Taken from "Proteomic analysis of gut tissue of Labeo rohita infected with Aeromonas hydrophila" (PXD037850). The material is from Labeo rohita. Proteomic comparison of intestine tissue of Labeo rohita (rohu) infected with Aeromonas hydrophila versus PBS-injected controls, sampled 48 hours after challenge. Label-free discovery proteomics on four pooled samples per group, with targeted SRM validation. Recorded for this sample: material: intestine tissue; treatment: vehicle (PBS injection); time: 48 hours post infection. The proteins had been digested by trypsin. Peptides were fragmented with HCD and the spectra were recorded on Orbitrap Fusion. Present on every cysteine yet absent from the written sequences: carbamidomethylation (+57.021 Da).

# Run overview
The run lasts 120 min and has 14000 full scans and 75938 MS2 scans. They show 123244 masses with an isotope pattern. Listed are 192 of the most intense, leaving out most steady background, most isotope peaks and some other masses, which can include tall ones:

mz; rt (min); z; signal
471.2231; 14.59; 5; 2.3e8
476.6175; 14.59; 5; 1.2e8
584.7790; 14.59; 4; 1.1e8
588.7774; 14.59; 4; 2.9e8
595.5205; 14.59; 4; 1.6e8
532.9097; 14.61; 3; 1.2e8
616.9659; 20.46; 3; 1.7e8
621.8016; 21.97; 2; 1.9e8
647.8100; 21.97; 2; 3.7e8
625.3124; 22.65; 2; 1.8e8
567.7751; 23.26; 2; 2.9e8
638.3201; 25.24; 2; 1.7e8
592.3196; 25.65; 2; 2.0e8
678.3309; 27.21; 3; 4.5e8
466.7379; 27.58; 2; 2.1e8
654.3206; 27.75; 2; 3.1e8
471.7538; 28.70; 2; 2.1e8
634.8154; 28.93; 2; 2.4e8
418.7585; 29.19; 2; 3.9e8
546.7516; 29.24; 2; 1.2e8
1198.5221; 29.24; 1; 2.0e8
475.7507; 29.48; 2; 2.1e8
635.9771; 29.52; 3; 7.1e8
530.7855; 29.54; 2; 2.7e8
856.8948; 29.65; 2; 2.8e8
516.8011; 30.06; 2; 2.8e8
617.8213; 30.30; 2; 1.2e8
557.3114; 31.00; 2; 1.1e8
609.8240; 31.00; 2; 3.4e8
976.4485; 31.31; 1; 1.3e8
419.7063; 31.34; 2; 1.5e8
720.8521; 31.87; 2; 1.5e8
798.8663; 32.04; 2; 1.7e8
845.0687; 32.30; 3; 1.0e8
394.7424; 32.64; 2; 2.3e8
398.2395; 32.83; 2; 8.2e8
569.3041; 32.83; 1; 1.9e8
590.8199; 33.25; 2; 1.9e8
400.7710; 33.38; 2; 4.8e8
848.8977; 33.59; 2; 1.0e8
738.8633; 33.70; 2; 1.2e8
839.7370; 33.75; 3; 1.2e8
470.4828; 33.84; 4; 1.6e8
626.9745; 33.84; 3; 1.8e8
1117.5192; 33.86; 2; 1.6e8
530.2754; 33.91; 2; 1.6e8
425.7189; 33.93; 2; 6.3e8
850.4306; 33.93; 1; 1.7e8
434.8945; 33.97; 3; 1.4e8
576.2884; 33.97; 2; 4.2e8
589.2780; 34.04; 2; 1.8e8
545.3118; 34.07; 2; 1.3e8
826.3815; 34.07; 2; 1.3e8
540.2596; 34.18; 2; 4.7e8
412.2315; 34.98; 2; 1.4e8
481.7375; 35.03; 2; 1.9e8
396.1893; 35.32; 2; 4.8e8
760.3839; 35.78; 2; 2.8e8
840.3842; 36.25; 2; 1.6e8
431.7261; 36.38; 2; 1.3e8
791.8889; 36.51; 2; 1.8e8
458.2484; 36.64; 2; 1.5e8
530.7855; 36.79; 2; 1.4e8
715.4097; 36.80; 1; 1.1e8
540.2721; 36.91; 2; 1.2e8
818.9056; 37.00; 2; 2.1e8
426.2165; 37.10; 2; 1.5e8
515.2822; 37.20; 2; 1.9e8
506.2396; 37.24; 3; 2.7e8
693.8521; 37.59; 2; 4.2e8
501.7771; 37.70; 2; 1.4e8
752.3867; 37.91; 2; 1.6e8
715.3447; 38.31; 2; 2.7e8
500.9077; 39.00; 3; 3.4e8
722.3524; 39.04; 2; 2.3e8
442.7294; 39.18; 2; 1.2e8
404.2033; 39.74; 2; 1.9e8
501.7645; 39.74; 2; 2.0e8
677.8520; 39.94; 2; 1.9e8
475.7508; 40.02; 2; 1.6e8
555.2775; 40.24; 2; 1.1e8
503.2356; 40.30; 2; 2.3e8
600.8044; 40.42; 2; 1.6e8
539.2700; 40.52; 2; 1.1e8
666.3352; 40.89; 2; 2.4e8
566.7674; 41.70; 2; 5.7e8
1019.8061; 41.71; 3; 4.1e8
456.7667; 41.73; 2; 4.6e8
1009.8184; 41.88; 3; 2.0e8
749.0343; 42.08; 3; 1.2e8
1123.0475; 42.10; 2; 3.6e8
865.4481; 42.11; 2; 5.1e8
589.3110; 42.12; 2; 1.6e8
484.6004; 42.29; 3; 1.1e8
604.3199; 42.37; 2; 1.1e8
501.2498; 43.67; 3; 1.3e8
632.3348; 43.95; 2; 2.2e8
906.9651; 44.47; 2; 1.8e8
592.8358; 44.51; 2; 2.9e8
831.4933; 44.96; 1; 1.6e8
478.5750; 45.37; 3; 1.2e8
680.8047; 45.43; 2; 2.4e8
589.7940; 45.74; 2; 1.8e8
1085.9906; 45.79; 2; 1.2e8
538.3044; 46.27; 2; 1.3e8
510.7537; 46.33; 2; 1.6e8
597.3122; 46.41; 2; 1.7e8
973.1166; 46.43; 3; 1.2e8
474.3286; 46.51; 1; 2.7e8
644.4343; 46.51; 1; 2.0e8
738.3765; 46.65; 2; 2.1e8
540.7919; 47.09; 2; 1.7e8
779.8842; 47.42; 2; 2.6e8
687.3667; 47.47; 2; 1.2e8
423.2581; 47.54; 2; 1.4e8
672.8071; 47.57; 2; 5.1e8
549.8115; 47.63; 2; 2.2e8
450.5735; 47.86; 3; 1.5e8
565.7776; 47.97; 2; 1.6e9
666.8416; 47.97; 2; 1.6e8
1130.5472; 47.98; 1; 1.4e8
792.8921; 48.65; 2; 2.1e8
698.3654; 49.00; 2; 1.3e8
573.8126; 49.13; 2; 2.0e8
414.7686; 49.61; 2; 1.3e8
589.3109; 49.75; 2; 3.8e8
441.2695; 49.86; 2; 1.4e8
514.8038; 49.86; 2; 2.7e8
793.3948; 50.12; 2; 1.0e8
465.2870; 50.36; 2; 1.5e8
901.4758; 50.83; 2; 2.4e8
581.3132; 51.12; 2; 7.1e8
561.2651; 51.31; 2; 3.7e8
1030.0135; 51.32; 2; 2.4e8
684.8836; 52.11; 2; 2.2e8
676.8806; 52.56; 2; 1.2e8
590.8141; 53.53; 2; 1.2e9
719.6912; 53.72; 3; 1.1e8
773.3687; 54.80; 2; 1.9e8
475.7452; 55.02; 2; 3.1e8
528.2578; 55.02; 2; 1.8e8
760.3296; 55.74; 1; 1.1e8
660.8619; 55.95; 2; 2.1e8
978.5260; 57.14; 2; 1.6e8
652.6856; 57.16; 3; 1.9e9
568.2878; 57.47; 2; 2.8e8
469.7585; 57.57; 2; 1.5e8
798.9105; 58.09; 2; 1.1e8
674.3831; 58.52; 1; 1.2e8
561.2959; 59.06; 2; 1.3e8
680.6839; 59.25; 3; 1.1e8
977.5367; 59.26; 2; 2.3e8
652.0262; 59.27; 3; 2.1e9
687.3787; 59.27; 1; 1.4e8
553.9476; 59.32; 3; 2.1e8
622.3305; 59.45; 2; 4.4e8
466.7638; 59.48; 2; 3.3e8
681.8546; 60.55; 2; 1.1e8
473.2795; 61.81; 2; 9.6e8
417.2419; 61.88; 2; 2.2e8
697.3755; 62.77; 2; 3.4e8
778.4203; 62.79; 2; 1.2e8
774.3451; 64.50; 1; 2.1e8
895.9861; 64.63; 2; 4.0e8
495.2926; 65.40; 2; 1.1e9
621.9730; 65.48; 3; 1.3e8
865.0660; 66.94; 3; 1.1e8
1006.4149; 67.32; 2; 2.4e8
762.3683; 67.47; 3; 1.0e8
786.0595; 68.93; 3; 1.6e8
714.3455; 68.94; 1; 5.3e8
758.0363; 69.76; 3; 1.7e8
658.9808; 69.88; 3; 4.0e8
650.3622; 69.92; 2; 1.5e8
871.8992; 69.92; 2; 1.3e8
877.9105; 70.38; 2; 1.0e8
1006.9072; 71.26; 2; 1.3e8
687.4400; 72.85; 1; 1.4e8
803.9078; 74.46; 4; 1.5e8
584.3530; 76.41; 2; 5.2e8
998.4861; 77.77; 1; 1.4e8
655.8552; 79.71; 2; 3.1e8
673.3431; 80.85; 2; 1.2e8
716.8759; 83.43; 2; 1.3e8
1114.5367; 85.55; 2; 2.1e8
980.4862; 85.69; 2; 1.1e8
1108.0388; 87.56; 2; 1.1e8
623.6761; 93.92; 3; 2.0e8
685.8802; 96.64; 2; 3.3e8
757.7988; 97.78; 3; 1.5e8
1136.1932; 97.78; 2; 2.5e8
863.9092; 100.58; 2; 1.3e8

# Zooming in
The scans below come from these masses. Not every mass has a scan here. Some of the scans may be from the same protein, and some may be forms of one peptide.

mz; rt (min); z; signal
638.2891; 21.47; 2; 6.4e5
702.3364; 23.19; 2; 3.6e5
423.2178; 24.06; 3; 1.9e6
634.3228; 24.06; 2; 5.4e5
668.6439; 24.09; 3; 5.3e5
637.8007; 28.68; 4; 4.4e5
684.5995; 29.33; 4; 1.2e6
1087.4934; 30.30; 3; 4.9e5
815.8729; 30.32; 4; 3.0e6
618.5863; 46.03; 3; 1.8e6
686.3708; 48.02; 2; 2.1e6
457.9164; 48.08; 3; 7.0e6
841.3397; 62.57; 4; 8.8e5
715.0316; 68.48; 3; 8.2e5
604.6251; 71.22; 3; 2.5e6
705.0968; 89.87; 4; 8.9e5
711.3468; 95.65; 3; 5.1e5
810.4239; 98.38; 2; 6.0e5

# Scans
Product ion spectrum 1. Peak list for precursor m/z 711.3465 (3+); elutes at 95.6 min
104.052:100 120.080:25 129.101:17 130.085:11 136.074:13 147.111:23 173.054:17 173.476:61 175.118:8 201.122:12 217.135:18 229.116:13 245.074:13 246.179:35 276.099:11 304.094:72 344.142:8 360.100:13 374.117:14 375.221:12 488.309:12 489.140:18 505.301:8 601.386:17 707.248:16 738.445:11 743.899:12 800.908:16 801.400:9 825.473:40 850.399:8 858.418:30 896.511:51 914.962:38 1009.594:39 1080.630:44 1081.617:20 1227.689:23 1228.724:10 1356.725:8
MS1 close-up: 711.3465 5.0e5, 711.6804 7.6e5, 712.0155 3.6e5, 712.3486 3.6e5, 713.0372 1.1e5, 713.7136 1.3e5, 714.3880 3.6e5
Proposed peptide: DGMLDDEEFALASHLIEVK
Est. probability: 99%
Identified fragments:
m/z 104.052: immonium M
m/z 304.094: b3
m/z 896.511: y8
m/z 1080.630: y10
m/z 825.473: y7
m/z 1009.594: y9
m/z 914.962: y16++
m/z 246.179: y2
m/z 858.418: y15++
m/z 120.080: immonium F
m/z 1227.689: y11
m/z 147.111: y1
m/z 489.140: internal-DDEE
m/z 173.054: b2
m/z 601.386: y5
m/z 129.101: y1-H2O
m/z 800.908: y14++
m/z 374.117: internal-DEE
m/z 229.116: internal-LD
m/z 245.074: internal-DE
m/z 360.100: internal-DDE
m/z 201.122: internal-LD-CO
m/z 375.221: y3
m/z 488.309: y4
m/z 276.099: a3
m/z 130.085: y1-NH3
m/z 738.445: y6
m/z 344.142: internal-LDD
m/z 505.301: y9++

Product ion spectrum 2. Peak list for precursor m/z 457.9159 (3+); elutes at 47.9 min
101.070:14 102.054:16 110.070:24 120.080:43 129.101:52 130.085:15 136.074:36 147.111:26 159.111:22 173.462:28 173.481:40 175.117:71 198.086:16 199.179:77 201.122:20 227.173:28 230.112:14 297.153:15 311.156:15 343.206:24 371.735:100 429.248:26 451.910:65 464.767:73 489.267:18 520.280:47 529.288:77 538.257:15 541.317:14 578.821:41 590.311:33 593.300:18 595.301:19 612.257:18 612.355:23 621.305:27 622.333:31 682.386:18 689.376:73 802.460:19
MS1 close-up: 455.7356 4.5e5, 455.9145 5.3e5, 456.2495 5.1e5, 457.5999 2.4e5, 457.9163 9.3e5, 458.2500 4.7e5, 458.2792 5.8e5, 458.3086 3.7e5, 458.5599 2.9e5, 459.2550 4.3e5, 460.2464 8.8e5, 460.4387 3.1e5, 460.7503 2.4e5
Proposed peptide: QSVEADIANLRR
Est. probability: 90%
Identified fragments:
m/z 371.735: y6++
m/z 529.288: y9++
m/z 464.767: y8++
m/z 175.117: y1
m/z 451.910: precursor-H2O+++
m/z 520.280: y9-H2O++
m/z 578.821: y10++
m/z 590.311: b11-H2O++
m/z 622.333: y11++
m/z 429.248: y7++
m/z 612.355: y5-NH3
m/z 612.257: b6-H2O
m/z 102.054: immonium E
m/z 198.086: b2-H2O
m/z 297.153: b3-H2O
m/z 101.070: a1
m/z 541.317: y4-NH3

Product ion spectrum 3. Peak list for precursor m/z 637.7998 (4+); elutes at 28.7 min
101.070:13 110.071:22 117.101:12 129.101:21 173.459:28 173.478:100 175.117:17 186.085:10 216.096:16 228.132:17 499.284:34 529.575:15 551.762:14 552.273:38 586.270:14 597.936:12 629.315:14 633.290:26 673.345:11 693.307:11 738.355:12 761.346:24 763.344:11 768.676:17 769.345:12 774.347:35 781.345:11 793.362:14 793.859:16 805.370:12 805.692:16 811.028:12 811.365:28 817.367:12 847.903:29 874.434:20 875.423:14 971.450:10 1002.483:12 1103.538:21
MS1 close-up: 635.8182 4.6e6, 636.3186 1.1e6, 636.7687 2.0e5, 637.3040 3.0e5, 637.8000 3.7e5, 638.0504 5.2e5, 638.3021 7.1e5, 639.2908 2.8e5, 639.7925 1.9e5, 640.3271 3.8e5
Proposed peptide: VQNEHSQLQDEHTQLQNEQSR
Est. probability: 90%
Identified fragments:
m/z 552.273: y9++
m/z 774.347: y19+++
m/z 633.290: y5
m/z 761.346: y6
m/z 110.071: immonium H
m/z 1103.538: y9
m/z 874.434: y7
m/z 175.117: y1
m/z 228.132: b2
m/z 101.070: immonium Q
m/z 1002.483: y8

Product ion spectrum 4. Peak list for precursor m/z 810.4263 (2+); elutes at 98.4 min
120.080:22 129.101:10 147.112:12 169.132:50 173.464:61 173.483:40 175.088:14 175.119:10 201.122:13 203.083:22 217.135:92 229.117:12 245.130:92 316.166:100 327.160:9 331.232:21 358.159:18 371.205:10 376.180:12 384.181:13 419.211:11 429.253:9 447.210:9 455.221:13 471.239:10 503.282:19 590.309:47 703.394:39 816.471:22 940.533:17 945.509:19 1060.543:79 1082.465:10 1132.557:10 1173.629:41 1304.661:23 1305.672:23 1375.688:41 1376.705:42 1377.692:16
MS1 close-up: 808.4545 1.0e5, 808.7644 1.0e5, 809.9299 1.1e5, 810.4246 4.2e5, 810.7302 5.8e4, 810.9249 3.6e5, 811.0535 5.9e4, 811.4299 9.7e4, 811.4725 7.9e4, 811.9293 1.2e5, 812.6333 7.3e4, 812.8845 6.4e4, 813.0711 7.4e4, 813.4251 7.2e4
Proposed peptide: LMAMLDELLSGDIAK
Est. probability: 99%
Identified fragments:
m/z 316.166: b3
m/z 245.130: b2
m/z 217.135: a2
m/z 1060.543: y10
m/z 590.309: y6
m/z 1375.688: y13
m/z 1173.629: y11
m/z 703.394: y7
m/z 1305.672: y12 13C
m/z 1304.661: y12
m/z 816.471: y8
m/z 203.083: internal-MA
m/z 331.232: y3
m/z 503.282: y5
m/z 945.509: y9
m/z 358.159: internal-LDE
m/z 175.088: internal-MA-CO
m/z 201.122: y2-NH3
m/z 147.112: y1
m/z 229.117: internal-LD
m/z 419.211: a4
m/z 471.239: internal-LDEL
m/z 129.101: y1-H2O
m/z 447.210: b4

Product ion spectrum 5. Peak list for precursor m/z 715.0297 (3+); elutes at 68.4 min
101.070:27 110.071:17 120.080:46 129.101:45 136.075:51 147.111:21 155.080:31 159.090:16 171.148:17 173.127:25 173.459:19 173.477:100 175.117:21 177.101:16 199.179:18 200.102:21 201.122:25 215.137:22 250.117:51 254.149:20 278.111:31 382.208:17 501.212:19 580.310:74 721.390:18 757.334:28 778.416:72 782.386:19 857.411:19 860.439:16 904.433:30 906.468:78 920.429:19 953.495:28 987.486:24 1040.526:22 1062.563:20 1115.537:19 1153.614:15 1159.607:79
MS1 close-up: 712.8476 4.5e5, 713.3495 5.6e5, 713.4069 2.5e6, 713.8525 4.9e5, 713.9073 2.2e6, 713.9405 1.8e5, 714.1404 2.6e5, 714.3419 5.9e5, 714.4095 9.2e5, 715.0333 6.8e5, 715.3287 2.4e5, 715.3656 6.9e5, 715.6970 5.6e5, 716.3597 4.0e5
Proposed peptide: QEEIEAGVQPGVQGGAFLGTR
Est. probability: 90%
Identified fragments:
m/z 1159.607: y12
m/z 906.468: y9
m/z 580.310: y12++
m/z 778.416: y8
m/z 120.080: immonium F
m/z 757.334: b7
m/z 101.070: a1
m/z 175.117: y1
m/z 1062.563: y11
m/z 254.149: internal-PGV
m/z 501.212: internal-EEIE
m/z 721.390: y7
m/z 382.208: internal-GVQP

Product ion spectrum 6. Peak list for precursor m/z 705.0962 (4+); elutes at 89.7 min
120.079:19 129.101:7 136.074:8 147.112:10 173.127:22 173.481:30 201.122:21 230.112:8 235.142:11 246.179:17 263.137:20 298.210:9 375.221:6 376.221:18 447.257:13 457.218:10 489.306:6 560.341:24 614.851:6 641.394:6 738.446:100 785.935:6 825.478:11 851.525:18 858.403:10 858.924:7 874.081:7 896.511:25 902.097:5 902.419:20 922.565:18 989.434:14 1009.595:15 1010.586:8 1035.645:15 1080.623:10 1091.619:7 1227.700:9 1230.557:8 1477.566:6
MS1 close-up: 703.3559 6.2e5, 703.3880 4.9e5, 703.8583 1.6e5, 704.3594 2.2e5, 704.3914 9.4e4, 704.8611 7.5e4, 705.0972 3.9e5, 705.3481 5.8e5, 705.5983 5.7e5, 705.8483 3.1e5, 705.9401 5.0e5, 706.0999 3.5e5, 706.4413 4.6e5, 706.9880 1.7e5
Against scan 1, the neutral mass is about 685.34 Da heavier. Recurring here: scan 1's y2, y3, y6, y7, y8, y9, y10 and y11. Moved by the same mass: scan 1's b3 to 989.434 (b9 here).
Proposed peptide: LSDVDRDGMLDDEEFALASHLIEVK
Est. probability: 99%
Identified fragments:
m/z 738.446: y6
m/z 896.511: y8
m/z 173.127: a2
m/z 201.122: b2
m/z 120.079: immonium F
m/z 246.179: y2
m/z 1009.595: y9
m/z 989.434: b9
m/z 825.478: y7
m/z 147.112: y1
m/z 1080.623: y10
m/z 1227.700: y11
m/z 129.101: y1-H2O
m/z 375.221: y3
m/z 902.097: y24+++
Probably co-isolated: YVILAIPPGLNLK, charge 2, m/z 705.94; its peaks: b2 263.137, b3 376.221, b4 489.306, b5 560.341, y6 641.394, y8 851.525, y9 922.565, y10 1035.645

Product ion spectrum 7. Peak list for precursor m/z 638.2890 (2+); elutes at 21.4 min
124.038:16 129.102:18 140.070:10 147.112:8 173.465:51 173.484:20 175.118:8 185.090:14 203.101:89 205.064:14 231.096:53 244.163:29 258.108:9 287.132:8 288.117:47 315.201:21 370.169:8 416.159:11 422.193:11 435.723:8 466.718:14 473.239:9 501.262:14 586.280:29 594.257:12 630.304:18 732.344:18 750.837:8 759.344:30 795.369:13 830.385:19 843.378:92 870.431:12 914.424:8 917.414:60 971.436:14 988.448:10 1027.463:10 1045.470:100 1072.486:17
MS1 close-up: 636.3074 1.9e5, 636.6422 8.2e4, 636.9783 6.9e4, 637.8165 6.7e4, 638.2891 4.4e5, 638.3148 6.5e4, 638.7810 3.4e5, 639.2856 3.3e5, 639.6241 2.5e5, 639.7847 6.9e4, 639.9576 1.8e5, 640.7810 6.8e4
Proposed peptide: TEGASAEEGEAPK
Est. probability: 99%
Identified fragments:
m/z 1045.470: y11
m/z 203.101: a2
m/z 917.414: y9
m/z 231.096: b2
m/z 288.117: b3
m/z 759.344: y7
m/z 244.163: y2
m/z 315.201: y3
m/z 830.385: y8
m/z 630.304: y6
m/z 129.102: y1-H2O
m/z 501.262: y5
m/z 1027.463: y11-H2O
m/z 988.448: y10
m/z 258.108: internal-EGA
m/z 147.112: y1
m/z 287.132: internal-GASA

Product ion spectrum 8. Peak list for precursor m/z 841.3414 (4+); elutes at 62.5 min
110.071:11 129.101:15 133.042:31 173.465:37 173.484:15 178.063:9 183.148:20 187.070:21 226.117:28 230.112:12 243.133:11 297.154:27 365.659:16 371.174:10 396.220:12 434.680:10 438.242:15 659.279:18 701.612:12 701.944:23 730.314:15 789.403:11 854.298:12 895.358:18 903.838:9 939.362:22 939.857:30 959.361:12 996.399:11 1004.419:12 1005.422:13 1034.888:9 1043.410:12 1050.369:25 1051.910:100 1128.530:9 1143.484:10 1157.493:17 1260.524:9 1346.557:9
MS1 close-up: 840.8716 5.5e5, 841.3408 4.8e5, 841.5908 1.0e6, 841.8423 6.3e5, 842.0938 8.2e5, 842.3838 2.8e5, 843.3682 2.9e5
Proposed peptide: TQEGGWACCPLPQAVCCEDFTHCCPHGK
Est. probability: 90%
Identified fragments:
m/z 1051.910: y17++
m/z 133.042: immonium C(cam)
m/z 939.857: y15++ 13C
m/z 226.117: internal-PQ
m/z 297.154: internal-PQA
m/z 1050.369: b9
m/z 701.944: y17+++ 13C
m/z 939.362: y15++
m/z 187.070: internal-EG
m/z 659.279: b6
m/z 895.358: y7
m/z 730.314: b7
m/z 129.101: y1-H2O
m/z 438.242: y4
m/z 230.112: b2
m/z 1043.410: y17-NH3++
m/z 396.220: internal-PQAV
m/z 854.298: y13++
m/z 701.612: y17+++
m/z 110.071: immonium H
m/z 996.399: y8
m/z 1143.484: y9
m/z 371.174: internal-CPL
m/z 1260.524: b11
m/z 903.838: y14++

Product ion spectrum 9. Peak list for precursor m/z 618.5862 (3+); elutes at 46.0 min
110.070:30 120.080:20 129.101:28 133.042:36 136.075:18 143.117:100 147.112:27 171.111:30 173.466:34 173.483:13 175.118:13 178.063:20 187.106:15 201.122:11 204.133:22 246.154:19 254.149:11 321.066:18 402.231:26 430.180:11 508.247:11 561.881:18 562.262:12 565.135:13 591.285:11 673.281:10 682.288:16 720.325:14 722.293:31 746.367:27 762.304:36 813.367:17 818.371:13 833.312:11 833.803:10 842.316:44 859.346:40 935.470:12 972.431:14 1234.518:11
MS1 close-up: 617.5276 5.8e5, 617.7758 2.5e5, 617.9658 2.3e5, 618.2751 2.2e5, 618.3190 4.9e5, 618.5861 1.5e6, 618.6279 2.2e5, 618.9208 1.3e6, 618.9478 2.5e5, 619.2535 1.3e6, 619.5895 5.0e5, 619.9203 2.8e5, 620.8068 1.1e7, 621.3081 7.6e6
Proposed peptide: AVCCEDFIHCCPTGK
Est. probability: 99%
Identified fragments:
m/z 143.117: a2
m/z 842.316: y13++
m/z 859.346: y7
m/z 133.042: immonium C(cam)
m/z 762.304: y12++
m/z 722.293: y6
m/z 171.111: b2
m/z 110.070: immonium H
m/z 129.101: y1-H2O
m/z 147.112: y1
m/z 402.231: y4
m/z 204.133: y2
m/z 120.080: immonium F
m/z 561.881: y13+++
m/z 321.066: internal-CC
m/z 682.288: y11++
m/z 187.106: y2-NH3
m/z 972.431: y8
m/z 565.135: internal-CCED
m/z 562.262: y5
m/z 1234.518: y10
m/z 430.180: y7++
m/z 833.312: y13-H2O++
m/z 833.803: y13-NH3++
m/z 673.281: y11-H2O++

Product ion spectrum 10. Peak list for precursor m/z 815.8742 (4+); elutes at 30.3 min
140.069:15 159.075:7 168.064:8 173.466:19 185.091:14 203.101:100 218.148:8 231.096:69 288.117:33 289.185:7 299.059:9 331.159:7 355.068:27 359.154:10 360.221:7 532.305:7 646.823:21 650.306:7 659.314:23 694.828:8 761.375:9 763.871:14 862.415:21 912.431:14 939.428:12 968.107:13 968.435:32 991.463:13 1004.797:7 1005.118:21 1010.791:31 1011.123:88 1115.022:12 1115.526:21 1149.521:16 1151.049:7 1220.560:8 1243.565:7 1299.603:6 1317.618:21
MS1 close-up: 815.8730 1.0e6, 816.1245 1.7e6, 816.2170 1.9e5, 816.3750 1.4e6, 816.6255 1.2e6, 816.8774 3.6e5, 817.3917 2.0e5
Proposed peptide: TEGASAEEGEAPKENKEDAPAGTETNDTAAAAK
Est. probability: 99%
Identified fragments:
m/z 203.101: a2
m/z 1011.123: y31+++ 13C
m/z 231.096: b2
m/z 288.117: b3
m/z 968.435: y29+++ 13C
m/z 1010.791: y31+++
m/z 659.314: y14++
m/z 862.415: y9
m/z 1115.526: y22++ 13C
m/z 1317.618: y14
m/z 1149.521: y12
m/z 991.463: y10
m/z 968.107: y29+++
m/z 1115.022: y22++
m/z 359.154: b4
m/z 761.375: y8
m/z 1220.560: y13
m/z 218.148: y2
m/z 694.828: y15++
m/z 159.075: internal-AS
m/z 650.306: y14-H2O++
m/z 289.185: y3
m/z 331.159: a4
m/z 360.221: y4
m/z 1243.565: y25++
m/z 532.305: y6
m/z 1299.603: y14-H2O

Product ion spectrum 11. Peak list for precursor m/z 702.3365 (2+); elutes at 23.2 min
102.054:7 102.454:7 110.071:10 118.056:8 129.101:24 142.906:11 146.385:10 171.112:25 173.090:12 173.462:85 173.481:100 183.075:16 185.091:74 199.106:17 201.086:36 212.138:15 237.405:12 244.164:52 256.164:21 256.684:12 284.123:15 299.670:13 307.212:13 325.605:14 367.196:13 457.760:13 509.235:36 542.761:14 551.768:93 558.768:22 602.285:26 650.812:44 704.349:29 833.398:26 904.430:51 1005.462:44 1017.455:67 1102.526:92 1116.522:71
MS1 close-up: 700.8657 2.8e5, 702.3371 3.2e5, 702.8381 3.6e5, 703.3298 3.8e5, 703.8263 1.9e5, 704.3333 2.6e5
Proposed peptide: EATPTAESNSTAPK
Est. probability: 90%
Identified fragments:
m/z 551.768: y11++
m/z 1102.526: y11
m/z 244.164: y2
m/z 904.430: y9
m/z 1005.462: y10
m/z 201.086: b2
m/z 704.349: y7
m/z 833.398: y8
m/z 602.285: y12++
m/z 129.101: y1-H2O
m/z 183.075: b2-H2O
m/z 284.123: b3-H2O
m/z 542.761: y11-H2O++
m/z 173.090: a2
m/z 102.054: a1

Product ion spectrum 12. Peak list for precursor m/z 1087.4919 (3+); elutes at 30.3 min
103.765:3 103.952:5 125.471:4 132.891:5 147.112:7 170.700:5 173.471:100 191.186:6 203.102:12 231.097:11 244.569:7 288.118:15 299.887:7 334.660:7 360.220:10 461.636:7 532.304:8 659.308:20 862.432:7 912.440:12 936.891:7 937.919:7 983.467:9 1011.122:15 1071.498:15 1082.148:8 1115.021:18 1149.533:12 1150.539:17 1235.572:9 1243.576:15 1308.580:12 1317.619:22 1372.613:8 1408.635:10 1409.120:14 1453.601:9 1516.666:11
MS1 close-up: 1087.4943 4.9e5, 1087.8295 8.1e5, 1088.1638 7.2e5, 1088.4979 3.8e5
Same neutral mass as scan 10, in a different charge state and at about the same time. Shared peaks include that scan's y4, y6, y9, y12, y14, y14++, y22++ and y25++.
Proposed peptide: TEGASAEEGEAPKENKEDAPAGTETNDTAAAAK
Est. probability: 90%
Identified fragments:
m/z 1317.619: y14
m/z 659.308: y14++
m/z 1115.021: y22++
m/z 1150.539: y23++
m/z 288.118: b3
m/z 1243.576: y25++
m/z 203.102: a2
m/z 1149.533: y12
m/z 231.097: b2
m/z 360.220: y4
m/z 1372.613: y27++
m/z 532.304: y6
m/z 937.919: y19++
m/z 862.432: y9
m/z 936.891: b18++
m/z 147.112: y1

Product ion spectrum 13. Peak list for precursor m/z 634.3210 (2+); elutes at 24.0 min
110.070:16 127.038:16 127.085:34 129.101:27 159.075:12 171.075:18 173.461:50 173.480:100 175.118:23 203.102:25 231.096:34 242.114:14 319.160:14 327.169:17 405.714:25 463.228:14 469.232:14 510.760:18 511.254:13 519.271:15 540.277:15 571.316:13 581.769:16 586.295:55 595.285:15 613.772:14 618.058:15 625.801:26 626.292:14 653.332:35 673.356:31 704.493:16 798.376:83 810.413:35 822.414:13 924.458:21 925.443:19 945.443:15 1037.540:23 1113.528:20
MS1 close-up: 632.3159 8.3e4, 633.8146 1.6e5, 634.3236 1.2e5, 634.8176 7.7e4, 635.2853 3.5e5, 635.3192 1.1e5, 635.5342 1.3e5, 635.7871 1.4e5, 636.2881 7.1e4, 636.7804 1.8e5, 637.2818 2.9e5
Proposed peptide: TELNHQELQR
Est. probability: 99%
Identified fragments:
m/z 810.413: y6
m/z 231.096: b2
m/z 673.356: y5
m/z 625.801: precursor-NH3++
m/z 405.714: y6++
m/z 203.102: a2
m/z 175.118: y1
m/z 1037.540: y8
m/z 924.458: y7
m/z 510.760: y8-NH3++
m/z 110.070: immonium H
m/z 519.271: y8++
m/z 595.285: b5

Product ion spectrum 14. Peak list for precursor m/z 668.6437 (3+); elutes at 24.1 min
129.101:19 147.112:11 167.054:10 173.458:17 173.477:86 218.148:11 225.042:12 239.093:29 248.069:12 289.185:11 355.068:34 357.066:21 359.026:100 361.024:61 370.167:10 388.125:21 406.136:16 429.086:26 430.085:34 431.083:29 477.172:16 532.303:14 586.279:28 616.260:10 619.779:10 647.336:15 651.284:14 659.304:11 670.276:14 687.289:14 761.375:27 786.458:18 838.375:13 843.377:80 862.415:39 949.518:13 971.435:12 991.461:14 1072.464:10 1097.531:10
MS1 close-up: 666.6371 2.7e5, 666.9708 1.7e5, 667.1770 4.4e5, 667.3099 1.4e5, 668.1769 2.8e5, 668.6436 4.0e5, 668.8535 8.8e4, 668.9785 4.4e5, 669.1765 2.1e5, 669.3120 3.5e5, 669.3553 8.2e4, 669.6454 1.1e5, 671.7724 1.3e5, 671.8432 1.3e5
Compared with scan 12, this peptide measures about 1256.54 Da lighter. The peaks in common include scan 12's y1, y6, y9 and y14++.
Proposed peptide: ENKEDAPAGTETNDTAAAAK
Est. probability: 99%
Identified fragments:
m/z 862.415: y9
m/z 761.375: y8
m/z 129.101: y1-H2O
m/z 647.336: y7
m/z 991.461: y10
m/z 687.289: b6
m/z 670.276: b13-H2O++
m/z 532.303: y6
m/z 147.112: y1
m/z 218.148: y2
m/z 289.185: y3
m/z 659.304: y14++
m/z 616.260: b5

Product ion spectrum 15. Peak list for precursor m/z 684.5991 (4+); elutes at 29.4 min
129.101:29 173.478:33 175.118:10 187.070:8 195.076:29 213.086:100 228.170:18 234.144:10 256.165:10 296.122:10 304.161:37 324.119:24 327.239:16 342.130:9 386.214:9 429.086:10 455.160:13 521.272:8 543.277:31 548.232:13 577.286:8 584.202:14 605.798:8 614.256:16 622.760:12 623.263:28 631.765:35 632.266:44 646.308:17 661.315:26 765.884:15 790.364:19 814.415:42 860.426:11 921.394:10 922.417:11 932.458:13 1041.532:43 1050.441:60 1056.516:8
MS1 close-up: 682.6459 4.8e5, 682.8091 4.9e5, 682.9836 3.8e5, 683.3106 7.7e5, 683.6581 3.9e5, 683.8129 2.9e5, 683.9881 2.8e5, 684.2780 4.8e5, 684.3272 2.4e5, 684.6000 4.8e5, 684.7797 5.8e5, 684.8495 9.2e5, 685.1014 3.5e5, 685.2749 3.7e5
Proposed peptide: EAAKEPAKDPAPPVATATESKPDAESK
Est. probability: 60%
Identified fragments:
m/z 814.415: y16++
m/z 543.277: y16+++
m/z 129.101: y1-H2O
m/z 646.308: y6
m/z 765.884: y15++
m/z 234.144: y2

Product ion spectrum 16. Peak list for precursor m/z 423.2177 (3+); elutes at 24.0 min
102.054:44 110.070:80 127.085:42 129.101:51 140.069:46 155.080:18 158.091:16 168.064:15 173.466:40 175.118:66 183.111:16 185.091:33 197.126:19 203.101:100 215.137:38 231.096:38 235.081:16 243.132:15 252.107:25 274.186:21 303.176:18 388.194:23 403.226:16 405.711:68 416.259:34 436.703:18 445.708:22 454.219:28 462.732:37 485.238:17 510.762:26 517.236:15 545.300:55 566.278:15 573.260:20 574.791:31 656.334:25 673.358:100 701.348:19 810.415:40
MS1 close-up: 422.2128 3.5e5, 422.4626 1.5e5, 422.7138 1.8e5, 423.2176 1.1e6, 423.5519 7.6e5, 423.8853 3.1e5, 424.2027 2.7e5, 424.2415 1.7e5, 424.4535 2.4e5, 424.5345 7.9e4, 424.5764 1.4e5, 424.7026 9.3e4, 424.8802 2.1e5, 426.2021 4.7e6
Same neutral mass as scan 13, in a different charge state and at about the same time. Shared peaks include that scan's b2, y1, y5, y6 and y6++.
Proposed peptide: TELNHQELQR
Est. probability: 99%
Identified fragments:
m/z 203.101: a2
m/z 673.358: y5
m/z 110.070: immonium H
m/z 405.711: y6++
m/z 175.118: y1
m/z 545.300: y4
m/z 102.054: immonium E
m/z 810.415: y6
m/z 215.137: internal-EL-CO
m/z 231.096: b2
m/z 462.732: y7++
m/z 416.259: y3
m/z 574.791: y9-H2O++
m/z 454.219: y7-NH3++
m/z 510.762: y8-NH3++
m/z 252.107: internal-NH
m/z 656.334: y5-NH3
m/z 303.176: y2
m/z 158.091: y1-NH3
m/z 243.132: internal-EL

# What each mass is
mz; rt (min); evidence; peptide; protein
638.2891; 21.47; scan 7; TEGASAEEGEAPK; Brain acid soluble 1-like protein (A0ABQ8MYA0)
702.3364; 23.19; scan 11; EATPTAESNSTAPK; Brain acid soluble 1-like protein (A0ABQ8MYA0)
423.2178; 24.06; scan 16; TELNHQELQR; Butyrophilin subfamily 1 member A1-like isoform X2 (A0A498M960)
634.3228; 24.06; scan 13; TELNHQELQR; Butyrophilin subfamily 1 member A1-like isoform X2 (A0A498M960)
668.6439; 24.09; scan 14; ENKEDAPAGTETNDTAAAAK; Brain acid soluble 1-like protein (A0ABQ8MYA0)
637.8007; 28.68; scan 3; VQNEHSQLQDEHTQLQNEQSR; Butyrophilin subfamily 1 member A1-like isoform X2 (A0A498M960)
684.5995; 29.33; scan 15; EAAKEPAKDPAPPVATATESKPDAESK (uncertain); Brain acid soluble 1-like protein (A0ABQ8MYA0), if the peptide is right
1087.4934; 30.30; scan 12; TEGASAEEGEAPKENKEDAPAGTETNDTAAAAK; Brain acid soluble 1-like protein (A0ABQ8MYA0)
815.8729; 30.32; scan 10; TEGASAEEGEAPKENKEDAPAGTETNDTAAAAK; Brain acid soluble 1-like protein (A0ABQ8MYA0)
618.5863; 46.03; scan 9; AVCCEDFIHCCPTGK; Progranulin (A0ABQ8MTZ9)
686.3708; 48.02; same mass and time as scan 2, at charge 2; QSVEADIANLRR; -
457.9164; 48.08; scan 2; QSVEADIANLRR; -
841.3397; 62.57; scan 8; TQEGGWACCPLPQAVCCEDFTHCCPHGK; Progranulin (A0ABQ8MTZ9)
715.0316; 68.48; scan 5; QEEIEAGVQPGVQGGAFLGTR; EH domain-containing protein 2 (A0ABQ8LTC3)
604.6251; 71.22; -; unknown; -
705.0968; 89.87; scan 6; LSDVDRDGMLDDEEFALASHLIEVK; EH domain-containing protein 2 (A0ABQ8LTC3)
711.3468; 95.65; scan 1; DGMLDDEEFALASHLIEVK; EH domain-containing protein 2 (A0ABQ8LTC3)
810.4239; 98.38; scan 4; LMAMLDELLSGDIAK; EH domain-containing protein 2 (A0ABQ8LTC3)

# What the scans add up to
- Scans 1, 4, 5 and 6: 4 peptides of EH domain-containing protein 2 (H4Q32_014268, A0ABQ8LTC3). These scans cover residues 391-405, 412-432 and 507-531 of its 558 residues.
- Scans 3, 13 and 16: 2 peptides of Butyrophilin subfamily 1 member A1-like isoform X2 (ROHU_009547, A0A498M960). These scans cover residues 89-98 and 253-273 of its 479 residues.
- Scans 7, 10, 11, 12 and 14: 4 peptides of Brain acid soluble 1-like protein (H4Q32_004408, A0ABQ8MYA0). These scans cover residues 184-230 of its 352 residues. Scan 15 may belong here too.
- Scans 8 and 9: 2 peptides of Progranulin (H4Q32_010157, A0ABQ8MTZ9). These scans cover residues 365-379 and 437-464 of its 1148 residues.